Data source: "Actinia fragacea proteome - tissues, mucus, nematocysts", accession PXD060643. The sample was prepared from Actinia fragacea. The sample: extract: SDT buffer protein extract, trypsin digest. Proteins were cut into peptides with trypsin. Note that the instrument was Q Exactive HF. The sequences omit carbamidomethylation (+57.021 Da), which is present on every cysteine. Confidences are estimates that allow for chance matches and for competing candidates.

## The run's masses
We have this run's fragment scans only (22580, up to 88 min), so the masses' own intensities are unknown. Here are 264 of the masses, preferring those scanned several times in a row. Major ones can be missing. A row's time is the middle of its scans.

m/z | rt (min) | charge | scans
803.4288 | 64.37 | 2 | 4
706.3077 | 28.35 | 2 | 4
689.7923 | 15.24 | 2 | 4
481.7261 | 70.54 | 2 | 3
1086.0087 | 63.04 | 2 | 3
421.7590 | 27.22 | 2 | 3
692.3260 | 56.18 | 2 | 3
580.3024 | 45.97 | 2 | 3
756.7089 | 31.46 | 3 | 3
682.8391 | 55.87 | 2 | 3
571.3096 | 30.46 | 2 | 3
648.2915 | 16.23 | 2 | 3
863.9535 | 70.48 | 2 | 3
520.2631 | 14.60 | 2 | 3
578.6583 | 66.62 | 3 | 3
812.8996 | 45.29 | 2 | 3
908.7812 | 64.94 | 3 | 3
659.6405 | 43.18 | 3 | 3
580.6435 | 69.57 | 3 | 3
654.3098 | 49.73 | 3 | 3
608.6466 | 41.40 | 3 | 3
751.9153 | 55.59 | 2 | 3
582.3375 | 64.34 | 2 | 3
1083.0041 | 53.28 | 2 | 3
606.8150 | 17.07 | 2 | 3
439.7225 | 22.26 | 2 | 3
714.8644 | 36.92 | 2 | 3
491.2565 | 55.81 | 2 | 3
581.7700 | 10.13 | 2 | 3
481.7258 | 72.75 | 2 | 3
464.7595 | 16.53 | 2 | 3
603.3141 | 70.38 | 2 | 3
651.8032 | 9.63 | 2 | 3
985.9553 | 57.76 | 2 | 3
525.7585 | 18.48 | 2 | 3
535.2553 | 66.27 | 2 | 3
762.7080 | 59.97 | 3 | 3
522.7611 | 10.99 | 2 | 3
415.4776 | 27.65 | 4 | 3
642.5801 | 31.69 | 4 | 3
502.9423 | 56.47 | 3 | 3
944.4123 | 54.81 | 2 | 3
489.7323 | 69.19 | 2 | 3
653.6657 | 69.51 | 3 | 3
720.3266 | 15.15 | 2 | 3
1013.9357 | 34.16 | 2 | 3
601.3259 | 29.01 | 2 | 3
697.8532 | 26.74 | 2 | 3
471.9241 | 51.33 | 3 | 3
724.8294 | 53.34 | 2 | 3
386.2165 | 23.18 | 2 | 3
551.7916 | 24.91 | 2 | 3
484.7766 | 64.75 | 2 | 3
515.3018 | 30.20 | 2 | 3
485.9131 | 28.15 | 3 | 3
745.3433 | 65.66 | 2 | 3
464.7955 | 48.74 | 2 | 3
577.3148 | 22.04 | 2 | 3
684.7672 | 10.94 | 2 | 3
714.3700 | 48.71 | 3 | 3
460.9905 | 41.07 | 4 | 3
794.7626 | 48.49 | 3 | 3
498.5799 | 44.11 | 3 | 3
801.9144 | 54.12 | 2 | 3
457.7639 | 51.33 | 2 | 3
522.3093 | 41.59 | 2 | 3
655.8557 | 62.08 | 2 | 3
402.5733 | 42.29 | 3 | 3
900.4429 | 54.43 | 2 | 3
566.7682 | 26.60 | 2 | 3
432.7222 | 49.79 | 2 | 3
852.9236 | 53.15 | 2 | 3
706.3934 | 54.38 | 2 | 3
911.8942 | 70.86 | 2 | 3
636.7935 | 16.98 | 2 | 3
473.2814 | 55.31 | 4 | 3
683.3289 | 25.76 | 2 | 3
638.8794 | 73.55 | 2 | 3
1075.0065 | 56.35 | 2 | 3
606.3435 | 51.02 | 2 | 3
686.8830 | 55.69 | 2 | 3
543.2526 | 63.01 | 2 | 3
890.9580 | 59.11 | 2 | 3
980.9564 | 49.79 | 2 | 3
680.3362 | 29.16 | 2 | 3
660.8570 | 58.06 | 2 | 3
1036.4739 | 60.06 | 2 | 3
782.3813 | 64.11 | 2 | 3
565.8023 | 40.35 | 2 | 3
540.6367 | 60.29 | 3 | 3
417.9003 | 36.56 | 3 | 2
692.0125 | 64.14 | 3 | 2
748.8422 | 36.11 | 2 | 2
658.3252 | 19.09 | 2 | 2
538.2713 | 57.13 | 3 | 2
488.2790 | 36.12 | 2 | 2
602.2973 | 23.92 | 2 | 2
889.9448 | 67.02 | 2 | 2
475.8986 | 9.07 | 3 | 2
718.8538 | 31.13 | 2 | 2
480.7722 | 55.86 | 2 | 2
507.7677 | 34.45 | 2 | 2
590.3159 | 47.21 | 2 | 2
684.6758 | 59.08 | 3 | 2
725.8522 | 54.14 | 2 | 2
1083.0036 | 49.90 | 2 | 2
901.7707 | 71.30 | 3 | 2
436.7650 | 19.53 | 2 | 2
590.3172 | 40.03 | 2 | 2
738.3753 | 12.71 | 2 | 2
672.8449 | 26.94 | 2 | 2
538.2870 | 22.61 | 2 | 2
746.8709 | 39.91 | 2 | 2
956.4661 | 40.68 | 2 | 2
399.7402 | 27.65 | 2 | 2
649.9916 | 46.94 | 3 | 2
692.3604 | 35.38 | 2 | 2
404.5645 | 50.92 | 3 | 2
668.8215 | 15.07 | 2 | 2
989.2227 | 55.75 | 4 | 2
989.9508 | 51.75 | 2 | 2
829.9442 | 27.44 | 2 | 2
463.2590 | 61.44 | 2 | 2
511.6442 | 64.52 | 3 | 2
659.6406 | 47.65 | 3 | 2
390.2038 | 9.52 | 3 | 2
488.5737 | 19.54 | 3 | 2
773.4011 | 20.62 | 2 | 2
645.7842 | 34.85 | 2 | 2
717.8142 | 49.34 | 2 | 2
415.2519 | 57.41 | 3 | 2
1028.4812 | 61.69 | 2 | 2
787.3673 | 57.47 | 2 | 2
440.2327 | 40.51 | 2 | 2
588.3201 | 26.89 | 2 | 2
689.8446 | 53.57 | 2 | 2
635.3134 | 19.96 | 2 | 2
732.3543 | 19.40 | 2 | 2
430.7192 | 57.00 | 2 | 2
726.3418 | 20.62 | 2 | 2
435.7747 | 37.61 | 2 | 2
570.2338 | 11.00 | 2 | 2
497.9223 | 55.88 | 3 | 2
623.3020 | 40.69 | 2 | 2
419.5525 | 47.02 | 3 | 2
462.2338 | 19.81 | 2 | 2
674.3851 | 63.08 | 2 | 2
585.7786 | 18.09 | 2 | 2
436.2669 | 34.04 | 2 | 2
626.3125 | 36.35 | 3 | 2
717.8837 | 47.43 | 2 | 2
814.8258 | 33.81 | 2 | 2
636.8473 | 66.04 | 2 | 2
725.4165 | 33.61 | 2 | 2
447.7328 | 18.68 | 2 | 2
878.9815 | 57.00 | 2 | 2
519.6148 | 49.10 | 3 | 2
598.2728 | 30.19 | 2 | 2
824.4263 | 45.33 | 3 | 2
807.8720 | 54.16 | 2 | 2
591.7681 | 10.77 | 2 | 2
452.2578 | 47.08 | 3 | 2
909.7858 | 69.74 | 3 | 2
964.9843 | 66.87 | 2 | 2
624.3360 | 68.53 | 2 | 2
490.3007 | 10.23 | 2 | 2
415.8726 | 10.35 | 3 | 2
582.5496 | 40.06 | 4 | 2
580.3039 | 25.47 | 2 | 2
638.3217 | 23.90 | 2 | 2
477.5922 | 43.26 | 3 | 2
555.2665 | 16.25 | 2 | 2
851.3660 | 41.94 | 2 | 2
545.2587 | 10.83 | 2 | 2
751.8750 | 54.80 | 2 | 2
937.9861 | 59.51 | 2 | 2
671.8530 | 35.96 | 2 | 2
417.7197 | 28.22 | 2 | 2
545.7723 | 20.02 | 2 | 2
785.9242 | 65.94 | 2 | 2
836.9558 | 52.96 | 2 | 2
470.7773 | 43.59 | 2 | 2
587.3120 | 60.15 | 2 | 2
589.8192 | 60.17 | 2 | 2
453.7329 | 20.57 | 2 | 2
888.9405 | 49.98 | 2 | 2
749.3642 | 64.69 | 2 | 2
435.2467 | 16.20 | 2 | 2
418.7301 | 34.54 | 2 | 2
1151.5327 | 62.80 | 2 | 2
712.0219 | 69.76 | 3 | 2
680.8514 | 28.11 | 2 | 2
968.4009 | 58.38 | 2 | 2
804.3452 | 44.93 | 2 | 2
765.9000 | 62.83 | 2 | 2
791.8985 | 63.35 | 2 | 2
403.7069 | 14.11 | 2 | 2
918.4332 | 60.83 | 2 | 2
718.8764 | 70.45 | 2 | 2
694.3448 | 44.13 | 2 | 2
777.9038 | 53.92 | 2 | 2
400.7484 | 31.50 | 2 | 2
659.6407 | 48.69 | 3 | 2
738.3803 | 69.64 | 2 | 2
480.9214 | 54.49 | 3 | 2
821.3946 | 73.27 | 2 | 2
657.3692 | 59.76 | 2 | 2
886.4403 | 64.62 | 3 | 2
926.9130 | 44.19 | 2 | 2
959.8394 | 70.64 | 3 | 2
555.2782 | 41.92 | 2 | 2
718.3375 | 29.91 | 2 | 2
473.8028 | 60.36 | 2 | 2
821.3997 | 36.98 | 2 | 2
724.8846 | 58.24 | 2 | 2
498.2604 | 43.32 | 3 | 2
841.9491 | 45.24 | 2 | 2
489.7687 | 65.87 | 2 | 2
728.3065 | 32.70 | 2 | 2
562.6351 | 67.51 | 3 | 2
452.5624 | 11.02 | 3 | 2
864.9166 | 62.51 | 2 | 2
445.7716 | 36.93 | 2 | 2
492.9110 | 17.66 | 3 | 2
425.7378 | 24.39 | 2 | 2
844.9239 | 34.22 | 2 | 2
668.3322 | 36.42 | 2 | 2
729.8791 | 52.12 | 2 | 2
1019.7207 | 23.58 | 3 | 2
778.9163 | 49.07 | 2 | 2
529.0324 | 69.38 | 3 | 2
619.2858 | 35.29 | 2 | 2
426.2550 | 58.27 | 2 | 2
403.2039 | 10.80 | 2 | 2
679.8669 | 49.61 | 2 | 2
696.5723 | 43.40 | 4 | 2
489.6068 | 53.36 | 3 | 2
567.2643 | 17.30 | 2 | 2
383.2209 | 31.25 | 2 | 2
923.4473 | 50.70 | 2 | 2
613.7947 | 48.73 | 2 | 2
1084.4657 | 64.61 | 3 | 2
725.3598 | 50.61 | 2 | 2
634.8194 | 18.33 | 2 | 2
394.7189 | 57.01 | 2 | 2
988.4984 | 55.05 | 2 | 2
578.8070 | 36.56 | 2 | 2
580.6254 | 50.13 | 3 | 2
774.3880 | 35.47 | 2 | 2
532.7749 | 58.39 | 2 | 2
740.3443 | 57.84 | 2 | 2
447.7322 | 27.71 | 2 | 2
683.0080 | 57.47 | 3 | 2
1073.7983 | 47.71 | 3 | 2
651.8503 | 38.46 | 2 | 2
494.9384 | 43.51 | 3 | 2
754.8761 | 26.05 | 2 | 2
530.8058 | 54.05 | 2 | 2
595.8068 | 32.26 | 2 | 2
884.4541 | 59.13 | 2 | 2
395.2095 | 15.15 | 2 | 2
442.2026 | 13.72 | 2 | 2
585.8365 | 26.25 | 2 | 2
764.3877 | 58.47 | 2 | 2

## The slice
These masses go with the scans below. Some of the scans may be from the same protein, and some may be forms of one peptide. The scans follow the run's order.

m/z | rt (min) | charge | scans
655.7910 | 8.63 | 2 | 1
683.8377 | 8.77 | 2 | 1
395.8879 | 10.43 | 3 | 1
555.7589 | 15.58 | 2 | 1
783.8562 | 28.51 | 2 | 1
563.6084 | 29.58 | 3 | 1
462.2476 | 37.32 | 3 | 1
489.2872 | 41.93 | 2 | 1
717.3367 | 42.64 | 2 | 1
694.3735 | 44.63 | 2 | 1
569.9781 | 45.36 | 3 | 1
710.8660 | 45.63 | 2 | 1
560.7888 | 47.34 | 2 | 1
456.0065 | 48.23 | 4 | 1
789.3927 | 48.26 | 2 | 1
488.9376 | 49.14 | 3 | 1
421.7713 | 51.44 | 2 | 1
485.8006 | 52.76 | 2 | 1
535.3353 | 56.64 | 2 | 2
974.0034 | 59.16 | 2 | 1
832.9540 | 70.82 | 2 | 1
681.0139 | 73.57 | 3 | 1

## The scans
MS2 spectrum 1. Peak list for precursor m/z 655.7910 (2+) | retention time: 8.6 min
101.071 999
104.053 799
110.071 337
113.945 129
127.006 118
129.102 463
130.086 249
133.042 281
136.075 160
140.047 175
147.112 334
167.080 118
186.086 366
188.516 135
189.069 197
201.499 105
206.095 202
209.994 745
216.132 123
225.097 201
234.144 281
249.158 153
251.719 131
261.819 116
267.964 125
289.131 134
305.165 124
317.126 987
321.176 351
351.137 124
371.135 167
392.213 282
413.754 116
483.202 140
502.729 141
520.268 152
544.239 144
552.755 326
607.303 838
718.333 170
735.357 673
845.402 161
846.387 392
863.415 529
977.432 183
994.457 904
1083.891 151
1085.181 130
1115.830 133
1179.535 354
Identified fragments: 101.071 = immonium Q | 104.053 = immonium M | 129.102 = y1-H2O | 130.086 = y1-NH3 | 147.112 = y1 | 186.086 = internal GQ | 189.069 = b2 | 216.132 = y2-H2O | 234.144 = y2 | 289.131 = a3 | 317.126 = b3 | 321.176 = y3 | 392.213 = y4 | 520.268 = y5 | 552.755 = y10-H2O²⁺ | 607.303 = y6 | 718.333 = y7-NH3 | 735.357 = y7 | 845.402 = y8-H2O | 846.387 = y8-NH3 | 863.415 = y8 | 977.432 = y9-NH3 | 994.457 = y9 | 1179.535 = y11
Sequence: MGQMQQSQASSK
Conf.: 0.90
Source protein: Chromatin target of PRMT1 protein-like (LOC116298924, A0A6P8IDB7, Actinia tenebrosa)

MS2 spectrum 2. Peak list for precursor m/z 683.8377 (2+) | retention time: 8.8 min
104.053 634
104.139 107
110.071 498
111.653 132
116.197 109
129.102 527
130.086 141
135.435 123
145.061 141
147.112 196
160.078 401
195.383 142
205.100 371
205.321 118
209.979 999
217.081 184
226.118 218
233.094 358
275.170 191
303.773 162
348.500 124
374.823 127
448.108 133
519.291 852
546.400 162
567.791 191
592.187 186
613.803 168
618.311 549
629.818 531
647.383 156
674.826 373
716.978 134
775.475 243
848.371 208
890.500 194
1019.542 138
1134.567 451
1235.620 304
Identified fragments: 104.053 = immonium M | 129.102 = y1-H2O | 130.086 = y1-NH3 | 147.112 = y1 | 205.100 = a2 | 217.081 = internal TD | 233.094 = b2 | 275.170 = y2 | 519.291 = y4 | 567.791 = y9²⁺ | 592.187 = b5 | 618.311 = y10²⁺ | 647.383 = y5 | 674.826 = prec-H2O²⁺ | 775.475 = y6 | 848.371 = b7 | 890.500 = y7 | 1019.542 = y8 | 1134.567 = y9 | 1235.620 = y10
Sequence: MTDEDKKPFQK
Conf.: 0.99
Source protein: High mobility group protein B1-like isoform X1 (LOC116287348, A0A6P8HBL0, Actinia tenebrosa)

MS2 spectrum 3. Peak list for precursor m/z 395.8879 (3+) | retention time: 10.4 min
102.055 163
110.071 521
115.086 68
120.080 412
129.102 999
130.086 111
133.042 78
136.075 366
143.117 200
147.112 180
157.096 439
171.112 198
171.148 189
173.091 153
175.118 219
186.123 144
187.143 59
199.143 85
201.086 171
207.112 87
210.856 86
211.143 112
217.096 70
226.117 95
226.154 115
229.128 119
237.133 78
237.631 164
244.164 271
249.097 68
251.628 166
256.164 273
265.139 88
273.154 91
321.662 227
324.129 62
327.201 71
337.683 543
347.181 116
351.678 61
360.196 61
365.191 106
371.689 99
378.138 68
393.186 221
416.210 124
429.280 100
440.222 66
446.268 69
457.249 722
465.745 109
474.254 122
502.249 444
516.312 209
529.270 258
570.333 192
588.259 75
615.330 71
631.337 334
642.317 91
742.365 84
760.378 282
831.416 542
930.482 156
Identified fragments: 102.055 = immonium E | 129.102 = a2 | 130.086 = y1-NH3 | 147.112 = y1 | 157.096 = b2 | 226.154 = y2-H2O | 244.164 = y2 | 256.164 = b3 | 273.154 = internal SGK | 327.201 = internal GVVA | 371.689 = y7-H2O²⁺ | 416.210 = y8²⁺ | 429.280 = y4 | 465.745 = y9²⁺ | 516.312 = y5 | 631.337 = y6 | 742.365 = y7-H2O | 760.378 = y7 | 831.416 = y8 | 930.482 = y9
Sequence: VGVVAEDSGKPK
Conf.: 0.99
Source protein: Protocadherin-like protein (LOC116305706, A0A6P8J133, Actinia tenebrosa)

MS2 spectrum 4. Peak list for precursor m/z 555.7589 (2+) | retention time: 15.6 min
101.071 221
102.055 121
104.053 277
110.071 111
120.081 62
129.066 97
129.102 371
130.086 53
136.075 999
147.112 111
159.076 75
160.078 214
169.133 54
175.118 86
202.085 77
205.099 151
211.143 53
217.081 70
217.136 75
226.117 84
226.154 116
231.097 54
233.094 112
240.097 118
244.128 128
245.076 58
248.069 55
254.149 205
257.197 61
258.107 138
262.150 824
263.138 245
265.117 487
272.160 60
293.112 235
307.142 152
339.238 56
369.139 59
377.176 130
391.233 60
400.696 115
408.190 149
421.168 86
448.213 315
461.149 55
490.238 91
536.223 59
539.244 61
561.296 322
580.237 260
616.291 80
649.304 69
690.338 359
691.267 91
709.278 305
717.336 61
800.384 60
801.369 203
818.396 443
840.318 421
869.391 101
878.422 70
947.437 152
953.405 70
Identified fragments: 102.055 = immonium E | 104.053 = immonium M | 120.081 = immonium F | 205.099 = a2 | 233.094 = b2 | 263.138 = y2 | 391.233 = y3 | 490.238 = y8²⁺ | 878.422 = y7
Sequence: MTDEDKKPF
Conf.: 0.40
Other candidates: none of these - 0.60
Source protein: High mobility group protein B1-like isoform X1 (LOC116287348, A0A6P8HBL0, Actinia tenebrosa), if the peptide is right

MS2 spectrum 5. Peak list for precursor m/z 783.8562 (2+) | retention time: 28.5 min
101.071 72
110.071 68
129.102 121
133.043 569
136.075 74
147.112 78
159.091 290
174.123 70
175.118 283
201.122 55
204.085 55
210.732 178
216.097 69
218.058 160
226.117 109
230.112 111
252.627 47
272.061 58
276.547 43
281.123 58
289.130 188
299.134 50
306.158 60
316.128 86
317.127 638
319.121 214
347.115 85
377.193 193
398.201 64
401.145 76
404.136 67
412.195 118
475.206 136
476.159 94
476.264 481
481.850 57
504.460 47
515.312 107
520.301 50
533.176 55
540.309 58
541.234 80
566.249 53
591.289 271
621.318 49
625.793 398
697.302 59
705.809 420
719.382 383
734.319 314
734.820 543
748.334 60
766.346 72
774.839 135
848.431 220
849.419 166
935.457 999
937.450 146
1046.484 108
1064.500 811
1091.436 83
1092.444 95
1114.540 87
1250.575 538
Identified fragments: 129.102 = a2 | 133.043 = immonium C(cam) | 159.091 = immonium W | 175.118 = y1 | 218.058 = internal GC | 289.130 = a3 | 306.158 = y2 | 316.128 = internal WE | 317.127 = b3 | 319.121 = internal CW-CO | 347.115 = internal CW | 377.193 = y3 | 404.136 = internal GCW | 476.159 = internal CWE | 476.264 = y4 | 533.176 = internal GCWE | 591.289 = y5 | 625.793 = y10²⁺ | 705.809 = y11²⁺ | 719.382 = y6 | 734.319 = y12²⁺ | 734.820 = y12²⁺ isotope | 848.431 = y7 | 935.457 = y8 | 1046.484 = y9-H2O | 1064.500 = y9 | 1091.436 = b9 | 1092.444 = b9 isotope | 1250.575 = y10
Sequence: VGCWESEKDVAMR
Conf.: 0.99
Source protein: beta-N-acetylhexosaminidase (LOC116300351, A0A6P8IF06, Actinia tenebrosa)

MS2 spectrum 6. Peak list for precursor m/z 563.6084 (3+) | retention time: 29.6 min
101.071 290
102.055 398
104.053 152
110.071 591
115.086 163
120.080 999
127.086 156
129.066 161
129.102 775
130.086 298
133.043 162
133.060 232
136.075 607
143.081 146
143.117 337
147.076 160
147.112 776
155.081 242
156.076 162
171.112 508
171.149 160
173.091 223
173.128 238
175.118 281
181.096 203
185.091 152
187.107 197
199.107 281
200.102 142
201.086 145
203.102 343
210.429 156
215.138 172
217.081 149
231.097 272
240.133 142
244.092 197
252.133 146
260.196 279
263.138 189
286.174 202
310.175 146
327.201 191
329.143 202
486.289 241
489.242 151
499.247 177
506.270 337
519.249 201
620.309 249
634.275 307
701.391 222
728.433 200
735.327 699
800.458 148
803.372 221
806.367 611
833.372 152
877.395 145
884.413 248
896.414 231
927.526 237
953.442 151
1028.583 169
Identified fragments: 101.071 = immonium Q | 102.055 = immonium E | 129.102 = y1-H2O | 130.086 = y1-NH3 | 143.117 = a2 | 147.112 = y1 | 171.112 = b2 | 329.143 = internal AEQ | 499.247 = b5 | 519.249 = y5 | 634.275 = y6 | 735.327 = y7 | 806.367 = y8 | 877.395 = y9
Sequence: VAEQALEAAATDNSGNK
Conf.: 0.99
Source protein: T-complex protein 1 subunit beta (LOC116289398, A0A6P8HHW9, Actinia tenebrosa)

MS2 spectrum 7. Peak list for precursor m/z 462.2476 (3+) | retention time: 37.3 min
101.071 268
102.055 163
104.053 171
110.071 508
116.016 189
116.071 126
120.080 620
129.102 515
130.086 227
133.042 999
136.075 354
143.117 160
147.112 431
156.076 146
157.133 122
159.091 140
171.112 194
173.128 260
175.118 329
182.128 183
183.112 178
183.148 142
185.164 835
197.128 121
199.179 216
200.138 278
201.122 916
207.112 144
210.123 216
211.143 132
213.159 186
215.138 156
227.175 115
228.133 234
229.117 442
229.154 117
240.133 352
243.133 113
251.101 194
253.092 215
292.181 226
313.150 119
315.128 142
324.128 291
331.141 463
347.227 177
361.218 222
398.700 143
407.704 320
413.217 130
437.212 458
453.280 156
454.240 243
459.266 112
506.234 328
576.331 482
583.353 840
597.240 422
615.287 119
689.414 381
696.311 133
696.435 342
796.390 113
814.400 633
Identified fragments: 101.071 = immonium Q | 110.071 = immonium H | 129.102 = y1-H2O | 130.086 = y1-NH3 | 133.042 = immonium C(cam) | 147.112 = y1 | 229.154 = y2-NH3 | 253.092 = b2 | 324.128 = b3 | 347.227 = y3 | 437.212 = b4 | 576.331 = y5 | 597.240 = b5 | 689.414 = y6 | 696.311 = b6
Sequence: HDALCVLTQTVK
Conf.: 0.99
Source protein: T-complex protein 1 subunit beta (LOC116289398, A0A6P8HHW9, Actinia tenebrosa)

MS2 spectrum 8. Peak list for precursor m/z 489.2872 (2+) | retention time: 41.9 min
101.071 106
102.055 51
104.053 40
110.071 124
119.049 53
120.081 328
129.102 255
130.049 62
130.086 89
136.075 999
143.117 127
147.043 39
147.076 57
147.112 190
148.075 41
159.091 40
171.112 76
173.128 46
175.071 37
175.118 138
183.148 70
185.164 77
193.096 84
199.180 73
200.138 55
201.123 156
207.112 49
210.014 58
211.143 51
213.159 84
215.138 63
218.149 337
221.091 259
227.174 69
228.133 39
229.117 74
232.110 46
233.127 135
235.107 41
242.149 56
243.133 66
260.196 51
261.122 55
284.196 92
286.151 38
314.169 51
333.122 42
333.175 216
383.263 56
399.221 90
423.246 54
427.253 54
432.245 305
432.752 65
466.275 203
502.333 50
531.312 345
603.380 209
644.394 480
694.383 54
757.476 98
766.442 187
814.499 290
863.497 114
Identified fragments: 129.102 = y1-H2O | 130.086 = y1-NH3 | 136.075 = immonium Y | 143.117 = internal GI-CO | 147.112 = y1 | 171.112 = internal GI | 185.164 = internal LV-CO | 193.096 = a2 | 199.180 = internal IL-CO | 200.138 = y2-H2O | 201.123 = y2-NH3 | 213.159 = internal LV | 218.149 = y2 | 221.091 = b2 | 227.174 = internal IL | 284.196 = internal GIL | 314.169 = internal VVD | 333.175 = y3 | 383.263 = internal GILV | 427.253 = internal LVVD | 432.245 = y4 | 531.312 = y5 | 644.394 = y6 | 757.476 = y7 | 814.499 = y8
Sequence: YGILVVDAK
Conf.: 0.99
Source protein: Protocadherin-like protein (LOC116305706, A0A6P8J133, Actinia tenebrosa)

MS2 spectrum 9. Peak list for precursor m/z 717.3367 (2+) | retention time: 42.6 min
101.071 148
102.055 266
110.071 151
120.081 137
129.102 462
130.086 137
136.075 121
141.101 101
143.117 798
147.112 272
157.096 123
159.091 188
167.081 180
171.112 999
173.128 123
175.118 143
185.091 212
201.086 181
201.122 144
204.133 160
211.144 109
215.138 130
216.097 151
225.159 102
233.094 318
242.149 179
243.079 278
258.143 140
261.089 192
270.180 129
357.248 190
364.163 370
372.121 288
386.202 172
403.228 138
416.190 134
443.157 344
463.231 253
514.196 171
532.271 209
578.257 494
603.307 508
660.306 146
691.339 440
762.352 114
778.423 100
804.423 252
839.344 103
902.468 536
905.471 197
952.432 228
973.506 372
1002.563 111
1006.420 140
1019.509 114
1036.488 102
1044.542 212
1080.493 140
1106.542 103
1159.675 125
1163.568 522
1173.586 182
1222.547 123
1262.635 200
Identified fragments: 101.071 = immonium Q | 102.055 = a1 | 129.102 = y1-H2O | 130.086 = y1-NH3 | 147.112 = y1 | 159.091 = immonium W | 233.094 = a2 | 243.079 = b2-H2O | 258.143 = y2-NH3 | 261.089 = b2 | 372.121 = b3-H2O | 386.202 = y3-NH3 | 403.228 = y3 | 443.157 = b4-H2O | 514.196 = b5-H2O | 532.271 = y4 | 603.307 = y5 | 902.468 = y7 | 973.506 = y8 | 1044.542 = y9 | 1173.586 = y10
Sequence: EMEAAWLAEQQK
Conf.: 0.99
Source protein: Cilia- and flagella-associated protein 53 (LOC116300754, A0A6P8IFR8, Actinia tenebrosa)

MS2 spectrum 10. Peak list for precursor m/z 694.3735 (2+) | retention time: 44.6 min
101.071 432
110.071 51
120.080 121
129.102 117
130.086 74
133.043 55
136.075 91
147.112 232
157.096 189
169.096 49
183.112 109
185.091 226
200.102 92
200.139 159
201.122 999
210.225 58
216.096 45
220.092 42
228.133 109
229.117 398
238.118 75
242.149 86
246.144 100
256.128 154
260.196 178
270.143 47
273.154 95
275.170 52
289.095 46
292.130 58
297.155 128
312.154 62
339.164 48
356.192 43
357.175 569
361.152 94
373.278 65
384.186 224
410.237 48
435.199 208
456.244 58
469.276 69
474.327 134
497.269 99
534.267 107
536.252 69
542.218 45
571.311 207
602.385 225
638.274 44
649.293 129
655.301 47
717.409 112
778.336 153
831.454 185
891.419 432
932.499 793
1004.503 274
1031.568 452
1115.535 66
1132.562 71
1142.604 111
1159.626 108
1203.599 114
Identified fragments: 101.071 = immonium Q | 129.102 = y1-H2O | 130.086 = y1-NH3 | 147.112 = y1 | 200.139 = internal QV-CO | 201.122 = a2 | 216.096 = internal TN | 228.133 = internal QV | 229.117 = b2 | 242.149 = internal IQ | 260.196 = y2 | 339.164 = b3-H2O | 357.175 = b3 | 373.278 = y3 | 456.244 = b4 | 474.327 = y4 | 571.311 = y11-H2O²⁺ | 602.385 = y6 | 717.409 = y7 | 831.454 = y8 | 932.499 = y9 | 1031.568 = y10 | 1142.604 = y11-NH3 | 1159.626 = y11
Sequence: DIQVTNDGATILK
Conf.: 0.99
Source protein: T-complex protein 1 subunit beta (LOC116289398, A0A6P8HHW9, Actinia tenebrosa)
Likely interfering peptide: SPAQILEDVCQK, 2+, precursor 694.35. Ions: 185.091 = b2 | 256.128 = b3 | 275.170 = y2 | 384.186 = b4 | 435.199 = y3 | 497.269 = b5 | 534.267 = y4 | 649.293 = y5 | 778.336 = y6 | 891.419 = y7 | 1004.503 = y8 | 1132.562 = y9 | 1203.599 = y10

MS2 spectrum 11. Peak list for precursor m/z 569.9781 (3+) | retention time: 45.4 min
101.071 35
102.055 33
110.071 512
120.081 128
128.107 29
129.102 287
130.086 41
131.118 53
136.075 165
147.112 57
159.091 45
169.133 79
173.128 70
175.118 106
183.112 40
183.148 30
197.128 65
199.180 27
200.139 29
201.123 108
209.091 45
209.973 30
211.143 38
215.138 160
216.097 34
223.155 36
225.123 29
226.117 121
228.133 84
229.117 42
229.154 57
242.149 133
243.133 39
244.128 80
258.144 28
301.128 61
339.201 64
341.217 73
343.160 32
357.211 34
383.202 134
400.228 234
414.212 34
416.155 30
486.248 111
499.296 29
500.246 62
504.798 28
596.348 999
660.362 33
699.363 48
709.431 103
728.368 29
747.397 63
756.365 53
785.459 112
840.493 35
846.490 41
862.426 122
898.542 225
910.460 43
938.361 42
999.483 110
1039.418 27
Identified fragments: 110.071 = immonium H | 136.075 = immonium Y | 169.133 = internal PV-CO | 175.118 = y1 | 183.148 = internal IP-CO | 197.128 = internal PV | 200.139 = internal LN-CO | 201.123 = internal ID-CO | 211.143 = internal IP | 226.117 = b2-H2O | 228.133 = internal LN | 229.117 = internal ID | 244.128 = b2 | 301.128 = internal YH | 339.201 = b3-H2O | 341.217 = internal LNI | 343.160 = internal NID | 357.211 = b3 | 383.202 = y4-NH3 | 400.228 = y4 | 414.212 = internal YHI | 416.155 = internal DYH | 499.296 = y5 | 500.246 = b8²⁺ | 596.348 = y6 | 699.363 = b6 | 709.431 = y7 | 846.490 = y8 | 862.426 = b7 | 999.483 = b8
Sequence: DKLNIDYHIPVPGAR
Conf.: 0.99
Source protein: beta-N-acetylhexosaminidase (LOC116300351, A0A6P8IF06, Actinia tenebrosa)

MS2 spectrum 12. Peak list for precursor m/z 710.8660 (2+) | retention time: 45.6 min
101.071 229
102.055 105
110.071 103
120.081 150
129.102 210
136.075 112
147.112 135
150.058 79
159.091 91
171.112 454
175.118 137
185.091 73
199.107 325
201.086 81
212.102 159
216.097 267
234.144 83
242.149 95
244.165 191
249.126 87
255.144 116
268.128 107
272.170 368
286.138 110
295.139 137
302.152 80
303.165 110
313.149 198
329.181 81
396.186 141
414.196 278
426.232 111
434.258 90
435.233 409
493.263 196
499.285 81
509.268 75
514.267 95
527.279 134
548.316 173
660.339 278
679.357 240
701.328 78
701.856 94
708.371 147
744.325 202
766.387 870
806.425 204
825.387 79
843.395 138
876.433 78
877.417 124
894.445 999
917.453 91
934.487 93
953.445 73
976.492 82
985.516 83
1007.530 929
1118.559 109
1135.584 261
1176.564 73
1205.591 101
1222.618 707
Identified fragments: 101.071 = immonium Q | 136.075 = immonium Y | 171.112 = a2 | 175.118 = y1 | 185.091 = internal PS | 199.107 = b2 | 216.097 = internal SQ | 242.149 = internal QL | 255.144 = y2-NH3 | 268.128 = b3-H2O | 272.170 = y2 | 286.138 = b3 | 295.139 = internal PSQ-H2O | 313.149 = internal PSQ | 329.181 = internal SQL | 396.186 = b4-H2O | 414.196 = b4 | 426.232 = internal PSQL | 435.233 = y3 | 499.285 = a5 | 509.268 = b5-H2O | 527.279 = b5 | 548.316 = y4 | 660.339 = y11²⁺ | 679.357 = y5 | 701.856 = prec-H2O²⁺ | 766.387 = y6 | 876.433 = y7-H2O | 877.417 = y7-NH3 | 894.445 = y7 | 1007.530 = y8 | 1118.559 = y9-NH3 | 1135.584 = y9 | 1205.591 = y10-NH3 | 1222.618 = y10
Sequence: TPSQLQSMIYPR
Conf.: 0.99
Source protein: beta-N-acetylhexosaminidase (LOC116300351, A0A6P8IF06, Actinia tenebrosa)

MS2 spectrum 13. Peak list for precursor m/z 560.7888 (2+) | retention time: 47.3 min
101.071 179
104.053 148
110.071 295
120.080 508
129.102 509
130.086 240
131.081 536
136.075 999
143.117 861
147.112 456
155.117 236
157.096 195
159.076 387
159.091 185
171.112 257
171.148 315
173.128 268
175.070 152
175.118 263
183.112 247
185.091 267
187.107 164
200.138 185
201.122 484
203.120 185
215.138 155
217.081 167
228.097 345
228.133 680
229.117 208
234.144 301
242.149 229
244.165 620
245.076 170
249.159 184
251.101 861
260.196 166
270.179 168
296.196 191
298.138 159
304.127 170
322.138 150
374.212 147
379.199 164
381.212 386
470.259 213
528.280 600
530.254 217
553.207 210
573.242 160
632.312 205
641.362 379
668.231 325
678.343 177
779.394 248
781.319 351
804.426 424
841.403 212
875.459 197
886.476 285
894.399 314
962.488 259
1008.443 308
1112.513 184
Identified fragments: 120.080 = immonium F | 129.102 = y1-H2O | 130.086 = y1-NH3 | 131.081 = a2 | 136.075 = immonium Y | 147.112 = y1 | 159.076 = b2 | 228.097 = b3-H2O | 234.144 = y2 | 304.127 = internal SAY-H2O | 322.138 = internal SAY | 381.212 = y3 | 528.280 = y4 | 641.362 = y5 | 804.426 = y6 | 875.459 = y7 | 962.488 = y8
Sequence: ASSAYIFFSK
Conf.: 0.99
Source protein: High mobility group protein B1-like isoform X1 (LOC116287348, A0A6P8HBL0, Actinia tenebrosa)

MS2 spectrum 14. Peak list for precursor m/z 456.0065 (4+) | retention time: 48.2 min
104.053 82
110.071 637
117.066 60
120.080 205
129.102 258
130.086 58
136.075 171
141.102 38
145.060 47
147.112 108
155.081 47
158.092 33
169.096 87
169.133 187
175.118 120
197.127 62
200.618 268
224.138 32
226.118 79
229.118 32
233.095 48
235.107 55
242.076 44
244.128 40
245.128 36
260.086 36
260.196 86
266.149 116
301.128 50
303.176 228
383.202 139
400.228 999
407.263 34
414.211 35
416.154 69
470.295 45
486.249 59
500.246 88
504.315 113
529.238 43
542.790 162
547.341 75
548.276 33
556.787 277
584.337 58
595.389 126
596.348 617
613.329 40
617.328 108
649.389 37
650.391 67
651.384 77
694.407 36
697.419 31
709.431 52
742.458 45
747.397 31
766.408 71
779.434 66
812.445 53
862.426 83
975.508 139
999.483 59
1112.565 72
Against scan 11, this peptide measures about 113.08 Da heavier. Recurring here: that scan's y1, y4, y6 and y7. Shifted by that mass, divided by the ion's charge: scan 11's b3 to 470.295 (b4 here), b6 to 812.445 (b7 here), b7 to 975.508 (b8 here), b8 to 1112.565 (b9 here), b8²⁺ to 556.787 (b9²⁺ here).
Identified fragments: 110.071 = immonium H | 136.075 = immonium Y | 155.081 = internal PG | 158.092 = y1-NH3 | 169.133 = internal PV-CO | 175.118 = y1 | 197.127 = internal PV | 200.618 = y4²⁺ | 226.118 = internal PGA | 229.118 = b2 | 244.128 = internal DK | 301.128 = internal YH | 303.176 = y3 | 383.202 = y4-NH3 | 400.228 = y4 | 407.263 = internal IPVP | 414.211 = internal YHI | 416.154 = internal DYH | 470.295 = b4 | 529.238 = internal IDYH | 548.276 = b9-NH3²⁺ | 556.787 = b9²⁺ | 584.337 = b5 | 596.348 = y6 | 613.329 = b10²⁺ | 697.419 = b6 | 709.431 = y7 | 812.445 = b7 | 975.508 = b8 | 1112.565 = b9
Sequence: LDKLNIDYHIPVPGAR
Conf.: 0.99
Source protein: beta-N-acetylhexosaminidase (LOC116300351, A0A6P8IF06, Actinia tenebrosa)

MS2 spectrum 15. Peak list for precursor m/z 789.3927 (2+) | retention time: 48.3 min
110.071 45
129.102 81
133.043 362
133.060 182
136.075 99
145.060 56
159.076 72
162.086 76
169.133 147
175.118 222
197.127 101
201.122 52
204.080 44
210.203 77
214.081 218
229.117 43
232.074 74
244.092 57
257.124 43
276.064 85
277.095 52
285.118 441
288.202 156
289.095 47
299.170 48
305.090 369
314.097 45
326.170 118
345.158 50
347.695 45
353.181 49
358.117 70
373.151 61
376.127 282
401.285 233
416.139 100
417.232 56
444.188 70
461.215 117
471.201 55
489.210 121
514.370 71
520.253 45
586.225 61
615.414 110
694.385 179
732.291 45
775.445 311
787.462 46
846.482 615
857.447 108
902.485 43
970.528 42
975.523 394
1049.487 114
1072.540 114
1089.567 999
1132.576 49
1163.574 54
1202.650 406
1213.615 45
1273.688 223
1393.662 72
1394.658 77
Identified fragments: 133.043 = immonium C(cam) | 145.060 = b2 | 175.118 = y1 | 204.080 = internal CA-CO | 232.074 = internal CA | 244.092 = internal NE | 277.095 = a3 | 288.202 = y2 | 289.095 = internal GCA | 299.170 = internal ALN | 305.090 = b3 | 345.158 = internal CAL | 358.117 = b4-H2O | 376.127 = b4 | 401.285 = y3 | 461.215 = a5 | 471.201 = b5-H2O | 489.210 = b5 | 514.370 = y4 | 586.225 = b6-NH3 | 615.414 = y5 | 732.291 = b7 | 775.445 = y6 | 846.482 = y7 | 975.523 = y8 | 1072.540 = y9-NH3 | 1089.567 = y9 | 1202.650 = y10 | 1273.688 = y11
Sequence: SGCALNEACTIIIR
Conf.: 0.99
Source protein: T-complex protein 1 subunit beta (LOC116289398, A0A6P8HHW9, Actinia tenebrosa)

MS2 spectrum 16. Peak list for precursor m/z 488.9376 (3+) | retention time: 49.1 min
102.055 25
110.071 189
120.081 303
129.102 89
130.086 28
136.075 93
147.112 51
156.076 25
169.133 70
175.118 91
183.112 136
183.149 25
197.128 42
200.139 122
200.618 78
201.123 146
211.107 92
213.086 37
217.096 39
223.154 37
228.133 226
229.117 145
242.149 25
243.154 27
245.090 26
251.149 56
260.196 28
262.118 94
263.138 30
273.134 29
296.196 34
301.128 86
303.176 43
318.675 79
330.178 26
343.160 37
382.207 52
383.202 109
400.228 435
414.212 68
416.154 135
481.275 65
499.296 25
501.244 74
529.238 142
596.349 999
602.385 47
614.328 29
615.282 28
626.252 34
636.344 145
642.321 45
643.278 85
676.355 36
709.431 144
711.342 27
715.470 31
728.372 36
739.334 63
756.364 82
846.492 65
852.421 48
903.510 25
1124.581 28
Relative to scan 11, the neutral mass is about 243.12 Da lighter. Recurring here: that scan's y1, y4, y5, y6, y7 and y8. Shifted by that mass: scan 11's b8 to 756.364 (b6 here).
Identified fragments: 110.071 = immonium H | 136.075 = immonium Y | 169.133 = internal PV-CO | 175.118 = y1 | 197.128 = internal PV | 200.139 = a2 | 200.618 = y4²⁺ | 201.123 = internal ID-CO | 211.107 = b2-NH3 | 223.154 = internal HI-CO | 228.133 = b2 | 229.117 = internal ID | 251.149 = internal HI | 273.134 = internal YH-CO | 301.128 = internal YH | 303.176 = y3 | 343.160 = internal NID | 383.202 = y4-NH3 | 400.228 = y4 | 414.212 = internal YHI | 416.154 = internal DYH | 499.296 = y5 | 529.238 = internal IDYH | 596.349 = y6 | 676.355 = y12²⁺ | 709.431 = y7 | 728.372 = a6 | 739.334 = b6-NH3 | 756.364 = b6 | 846.492 = y8 | 852.421 = b7-NH3 | 1124.581 = y10
Sequence: LNIDYHIPVPGAR
Conf.: 0.99
Source protein: beta-N-acetylhexosaminidase (LOC116300351, A0A6P8IF06, Actinia tenebrosa)

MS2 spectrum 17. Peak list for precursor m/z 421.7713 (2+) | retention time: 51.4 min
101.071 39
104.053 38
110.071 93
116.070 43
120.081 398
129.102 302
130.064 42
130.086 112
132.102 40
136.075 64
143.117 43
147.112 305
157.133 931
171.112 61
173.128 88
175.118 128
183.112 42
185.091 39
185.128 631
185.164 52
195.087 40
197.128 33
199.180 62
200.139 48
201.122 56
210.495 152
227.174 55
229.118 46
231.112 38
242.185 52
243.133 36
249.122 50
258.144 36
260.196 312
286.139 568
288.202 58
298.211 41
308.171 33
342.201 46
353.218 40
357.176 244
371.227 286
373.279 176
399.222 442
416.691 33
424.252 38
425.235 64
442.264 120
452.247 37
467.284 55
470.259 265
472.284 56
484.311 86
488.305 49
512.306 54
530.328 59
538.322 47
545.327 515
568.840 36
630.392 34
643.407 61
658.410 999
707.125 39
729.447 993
Identified fragments: 129.102 = y1-H2O | 130.086 = y1-NH3 | 143.117 = internal IG-CO | 147.112 = y1 | 157.133 = a2 | 171.112 = internal IG | 185.128 = b2 | 199.180 = internal LI-CO | 201.122 = internal DL-CO | 227.174 = internal LI | 229.118 = internal DL | 242.185 = y2-H2O | 260.196 = y2 | 286.139 = internal IGD | 298.211 = b3 | 342.201 = internal DLI | 357.176 = internal AIGD | 373.279 = y3 | 399.222 = internal IGDL | 442.264 = a5 | 452.247 = b5-H2O | 470.259 = b5 | 488.305 = y4 | 545.327 = y5 | 658.410 = y6 | 729.447 = y7
Sequence: IAIGDLIK
Conf.: 0.99
Source protein: T-complex protein 1 subunit beta (LOC116289398, A0A6P8HHW9, Actinia tenebrosa)

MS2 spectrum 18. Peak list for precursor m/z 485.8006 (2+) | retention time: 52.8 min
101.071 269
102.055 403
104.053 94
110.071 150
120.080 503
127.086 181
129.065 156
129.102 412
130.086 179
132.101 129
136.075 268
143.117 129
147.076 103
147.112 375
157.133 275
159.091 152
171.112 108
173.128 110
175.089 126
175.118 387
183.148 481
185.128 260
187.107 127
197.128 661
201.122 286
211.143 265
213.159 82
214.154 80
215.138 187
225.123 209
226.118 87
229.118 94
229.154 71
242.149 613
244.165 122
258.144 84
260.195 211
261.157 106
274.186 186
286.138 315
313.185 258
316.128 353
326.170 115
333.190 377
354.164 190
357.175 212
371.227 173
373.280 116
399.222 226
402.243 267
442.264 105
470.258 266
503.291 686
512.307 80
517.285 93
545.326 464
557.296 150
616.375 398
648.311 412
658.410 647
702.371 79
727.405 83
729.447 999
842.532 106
Relative to scan 17, this peptide measures about 128.06 Da heavier. Recurring here: that scan's y1, y2, y3, y5, y6 and y7. Moved by the same mass: scan 17's b2 to 313.185 (b4 here).
Identified fragments: 101.071 = a2 | 129.065 = b2 | 129.102 = y1-H2O | 130.086 = y1-NH3 | 147.112 = y1 | 214.154 = a3 | 242.149 = b3 | 260.195 = y2 | 286.138 = internal IGD | 313.185 = b4 | 357.175 = internal AIGD | 373.280 = y3 | 399.222 = internal IGDL | 545.326 = y5 | 658.410 = y6 | 729.447 = y7 | 842.532 = y8
Sequence: GAIAIGDLIK
Conf.: 0.99
Source protein: T-complex protein 1 subunit beta (LOC116289398, A0A6P8HHW9, Actinia tenebrosa)

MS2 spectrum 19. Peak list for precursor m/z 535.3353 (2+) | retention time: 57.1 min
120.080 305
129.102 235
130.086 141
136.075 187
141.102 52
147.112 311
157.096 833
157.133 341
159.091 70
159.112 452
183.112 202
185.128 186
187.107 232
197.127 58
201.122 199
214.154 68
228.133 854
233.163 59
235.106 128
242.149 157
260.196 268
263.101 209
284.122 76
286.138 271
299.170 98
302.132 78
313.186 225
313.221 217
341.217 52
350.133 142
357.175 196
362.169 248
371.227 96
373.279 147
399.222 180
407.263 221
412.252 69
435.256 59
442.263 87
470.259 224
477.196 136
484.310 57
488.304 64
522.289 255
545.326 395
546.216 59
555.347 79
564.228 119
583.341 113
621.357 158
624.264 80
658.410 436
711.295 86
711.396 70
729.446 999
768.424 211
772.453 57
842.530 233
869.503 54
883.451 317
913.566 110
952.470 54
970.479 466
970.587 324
Compared with scan 18, the neutral mass is about 99.07 Da heavier. The peaks in common include that scan's y1, y2, y3, y5, y6, y7 and y8. Moved by the same mass: scan 18's b2 to 228.133 (b3 here), b3 to 341.217 (b4 here), b4 to 412.252 (b5 here).
Identified fragments: 129.102 = a2 | 130.086 = y1-NH3 | 147.112 = y1 | 157.096 = b2 | 157.133 = internal AI-CO | 185.128 = internal AI | 228.133 = b3 | 242.149 = internal GAI | 260.196 = y2 | 286.138 = internal IGD | 313.186 = internal GAIA | 313.221 = a4 | 341.217 = b4 | 357.175 = internal AIGD | 373.279 = y3 | 399.222 = internal IGDL | 412.252 = b5 | 488.304 = y4 | 545.326 = y5 | 658.410 = y6 | 729.446 = y7 | 842.530 = y8 | 913.566 = y9 | 970.587 = y10
Sequence: VGAIAIGDLIK
Conf.: 0.99
Source protein: T-complex protein 1 subunit beta (LOC116289398, A0A6P8HHW9, Actinia tenebrosa)

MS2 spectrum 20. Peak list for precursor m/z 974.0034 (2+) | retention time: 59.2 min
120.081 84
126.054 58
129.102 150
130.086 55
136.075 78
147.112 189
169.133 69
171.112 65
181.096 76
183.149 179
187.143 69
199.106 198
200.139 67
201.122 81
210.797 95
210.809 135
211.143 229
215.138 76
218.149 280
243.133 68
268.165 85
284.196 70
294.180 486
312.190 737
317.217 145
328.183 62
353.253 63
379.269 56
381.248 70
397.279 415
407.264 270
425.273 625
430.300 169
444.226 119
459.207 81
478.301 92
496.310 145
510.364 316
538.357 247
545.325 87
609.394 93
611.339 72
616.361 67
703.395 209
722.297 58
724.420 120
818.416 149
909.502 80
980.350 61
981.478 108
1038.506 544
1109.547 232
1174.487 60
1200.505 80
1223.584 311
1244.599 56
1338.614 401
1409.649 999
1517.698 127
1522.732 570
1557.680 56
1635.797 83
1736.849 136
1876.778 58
Identified fragments: 129.102 = y1-H2O | 130.086 = y1-NH3 | 136.075 = immonium Y | 147.112 = y1 | 171.112 = internal VA | 181.096 = internal PT-H2O | 183.149 = a2 | 187.143 = internal TI-CO | 199.106 = internal PT | 200.139 = y2-H2O | 201.122 = y2-NH3 | 211.143 = b2 | 215.138 = internal TI | 218.149 = y2 | 284.196 = a3 | 294.180 = b3-H2O | 312.190 = b3 | 317.217 = y3 | 328.183 = internal DLV | 397.279 = a4 | 407.264 = b4-H2O | 425.273 = b4 | 430.300 = y4 | 496.310 = internal PTIIA | 510.364 = a5 | 538.357 = b5 | 545.325 = y5 | 609.394 = b6 | 611.339 = internal PTIIAD | 616.361 = y6 | 703.395 = y7 | 724.420 = b7 | 818.416 = y8 | 909.502 = b9 | 981.478 = y9 | 1038.506 = y10 | 1109.547 = y11 | 1223.584 = y12 | 1244.599 = b12 | 1338.614 = y13 | 1409.649 = y14 | 1517.698 = b15 | 1522.732 = y15 | 1736.849 = y17
Sequence: LPTIIADNAGYDSADLVAK
Conf.: 0.99
Source protein: T-complex protein 1 subunit beta (LOC116289398, A0A6P8HHW9, Actinia tenebrosa)

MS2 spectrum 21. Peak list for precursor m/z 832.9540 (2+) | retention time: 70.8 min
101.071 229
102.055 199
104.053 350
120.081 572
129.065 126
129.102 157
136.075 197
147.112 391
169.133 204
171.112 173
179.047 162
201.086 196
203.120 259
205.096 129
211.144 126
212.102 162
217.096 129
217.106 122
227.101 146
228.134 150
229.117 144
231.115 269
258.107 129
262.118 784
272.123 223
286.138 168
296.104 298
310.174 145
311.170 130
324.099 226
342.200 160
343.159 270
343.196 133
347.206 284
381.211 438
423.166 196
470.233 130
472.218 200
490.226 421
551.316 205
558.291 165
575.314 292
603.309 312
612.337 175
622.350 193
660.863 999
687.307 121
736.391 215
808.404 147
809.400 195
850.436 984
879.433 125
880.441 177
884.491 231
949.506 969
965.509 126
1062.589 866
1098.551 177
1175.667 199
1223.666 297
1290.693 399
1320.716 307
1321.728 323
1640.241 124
Identified fragments: 101.071 = internal AG-CO | 120.081 = immonium F | 129.065 = internal AG | 129.102 = y1-H2O | 136.075 = immonium Y | 147.112 = y1 | 171.112 = internal GL | 205.096 = b2 | 228.134 = internal GGL | 229.117 = internal LD | 262.118 = b3 | 286.138 = internal GLD | 310.174 = y2 | 342.200 = internal LDL | 343.159 = internal GGLD | 381.211 = y3 | 472.218 = b5-H2O | 490.226 = b5 | 551.316 = y5 | 575.314 = a6 | 603.309 = b6 | 622.350 = y6 | 736.391 = y7 | 850.436 = y8 | 949.506 = y9 | 1062.589 = y10 | 1175.667 = y11 | 1290.693 = y12
Sequence: FGGLDLLVNNAGIAYK
Conf.: 0.99
Source protein: carbonyl reductase (NADPH) (LOC116298141, A0A6P8I3G2, Actinia tenebrosa)

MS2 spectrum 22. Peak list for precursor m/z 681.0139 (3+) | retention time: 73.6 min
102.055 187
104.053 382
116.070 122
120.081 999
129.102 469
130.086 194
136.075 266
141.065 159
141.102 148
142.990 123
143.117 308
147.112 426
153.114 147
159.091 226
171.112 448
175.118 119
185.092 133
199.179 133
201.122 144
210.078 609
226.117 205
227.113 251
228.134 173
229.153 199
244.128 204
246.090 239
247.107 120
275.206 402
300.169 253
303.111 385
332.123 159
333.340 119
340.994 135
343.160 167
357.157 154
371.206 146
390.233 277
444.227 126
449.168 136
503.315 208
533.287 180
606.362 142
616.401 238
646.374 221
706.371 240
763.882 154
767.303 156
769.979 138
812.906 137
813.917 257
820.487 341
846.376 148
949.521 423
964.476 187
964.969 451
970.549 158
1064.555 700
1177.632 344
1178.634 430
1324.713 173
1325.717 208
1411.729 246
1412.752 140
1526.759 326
Identified fragments: 102.055 = immonium E | 104.053 = immonium M | 120.081 = immonium F | 129.102 = y1-H2O | 130.086 = y1-NH3 | 143.117 = a2 | 147.112 = y1 | 171.112 = b2 | 228.134 = b3 | 244.128 = internal DK | 246.090 = internal GGM | 275.206 = y2 | 303.111 = internal GGGM | 390.233 = y3 | 503.315 = y4 | 616.401 = y5 | 706.371 = y12²⁺ | 763.882 = y13²⁺ | 820.487 = y7 | 846.376 = b9-H2O | 949.521 = y8 | 964.476 = y18²⁺ | 1064.555 = y9 | 1177.632 = y10 | 1178.634 = y10 isotope | 1324.713 = y11 | 1325.717 = y11 isotope | 1411.729 = y12 | 1526.759 = y13
Sequence: LGGGMVDSFLDEGFLLDKK
Conf.: 0.99
Source protein: T-complex protein 1 subunit beta (LOC116289398, A0A6P8HHW9, Actinia tenebrosa)

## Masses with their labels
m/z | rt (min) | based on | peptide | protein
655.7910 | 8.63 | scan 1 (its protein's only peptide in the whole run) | MGQMQQSQASSK | Chromatin target of PRMT1 protein-like (A0A6P8IDB7) (rests on one peptide)
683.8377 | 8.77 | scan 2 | MTDEDKKPFQK | High mobility group protein B1-like isoform X1 (A0A6P8HBL0)
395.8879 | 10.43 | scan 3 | VGVVAEDSGKPK | Protocadherin-like protein (A0A6P8J133)
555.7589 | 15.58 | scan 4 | MTDEDKKPF (only a guess) | High mobility group protein B1-like isoform X1 (A0A6P8HBL0), if the peptide is right
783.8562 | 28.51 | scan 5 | VGCWESEKDVAMR | beta-N-acetylhexosaminidase (A0A6P8IF06)
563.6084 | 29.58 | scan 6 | VAEQALEAAATDNSGNK | T-complex protein 1 subunit beta (A0A6P8HHW9)
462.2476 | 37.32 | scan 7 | HDALCVLTQTVK | T-complex protein 1 subunit beta (A0A6P8HHW9)
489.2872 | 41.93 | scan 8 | YGILVVDAK | Protocadherin-like protein (A0A6P8J133)
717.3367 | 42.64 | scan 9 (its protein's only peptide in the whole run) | EMEAAWLAEQQK | Cilia- and flagella-associated protein 53 (A0A6P8IFR8) (rests on one peptide)
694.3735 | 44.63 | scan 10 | DIQVTNDGATILK | T-complex protein 1 subunit beta (A0A6P8HHW9)
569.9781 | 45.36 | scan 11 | DKLNIDYHIPVPGAR | beta-N-acetylhexosaminidase (A0A6P8IF06)
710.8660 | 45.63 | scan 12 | TPSQLQSMIYPR | beta-N-acetylhexosaminidase (A0A6P8IF06)
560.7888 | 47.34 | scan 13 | ASSAYIFFSK | High mobility group protein B1-like isoform X1 (A0A6P8HBL0)
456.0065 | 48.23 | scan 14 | LDKLNIDYHIPVPGAR | beta-N-acetylhexosaminidase (A0A6P8IF06)
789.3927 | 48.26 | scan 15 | SGCALNEACTIIIR | T-complex protein 1 subunit beta (A0A6P8HHW9)
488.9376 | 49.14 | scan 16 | LNIDYHIPVPGAR | beta-N-acetylhexosaminidase (A0A6P8IF06)
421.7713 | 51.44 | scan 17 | IAIGDLIK | T-complex protein 1 subunit beta (A0A6P8HHW9)
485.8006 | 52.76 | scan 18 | GAIAIGDLIK | T-complex protein 1 subunit beta (A0A6P8HHW9)
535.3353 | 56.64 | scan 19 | VGAIAIGDLIK | T-complex protein 1 subunit beta (A0A6P8HHW9)
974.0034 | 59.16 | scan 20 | LPTIIADNAGYDSADLVAK | T-complex protein 1 subunit beta (A0A6P8HHW9)
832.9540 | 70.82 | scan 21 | FGGLDLLVNNAGIAYK | carbonyl reductase (NADPH) (A0A6P8I3G2)
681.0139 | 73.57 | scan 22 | LGGGMVDSFLDEGFLLDKK | T-complex protein 1 subunit beta (A0A6P8HHW9)

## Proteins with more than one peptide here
- Scans 2 and 13: 2 peptides of High mobility group protein B1-like isoform X1 (LOC116287348, A0A6P8HBL0, Actinia tenebrosa). These scans cover residues 66-75 and 109-119 of its 258 residues. Scan 4 may belong here too.
- Scans 3 and 8: 2 peptides of Protocadherin-like protein (LOC116305706, A0A6P8J133, Actinia tenebrosa). These scans cover residues 2705-2713 and 3265-3276 of its 4473 residues.
- Scans 5, 11, 12, 14 and 16: 5 peptides of beta-N-acetylhexosaminidase (LOC116300351, A0A6P8IF06, Actinia tenebrosa). These scans cover residues 731-742, 753-765 and 788-803 of its 1791 residues.
- Scans 6, 7, 10, 15, 17, 18, 19, 20 and 22: 9 peptides of T-complex protein 1 subunit beta (LOC116289398, A0A6P8HHW9, Actinia tenebrosa). These scans cover residues 28-38, 58-70, 134-150, 203-221, 361-374, 389-400 and 444-462 of its 534 residues.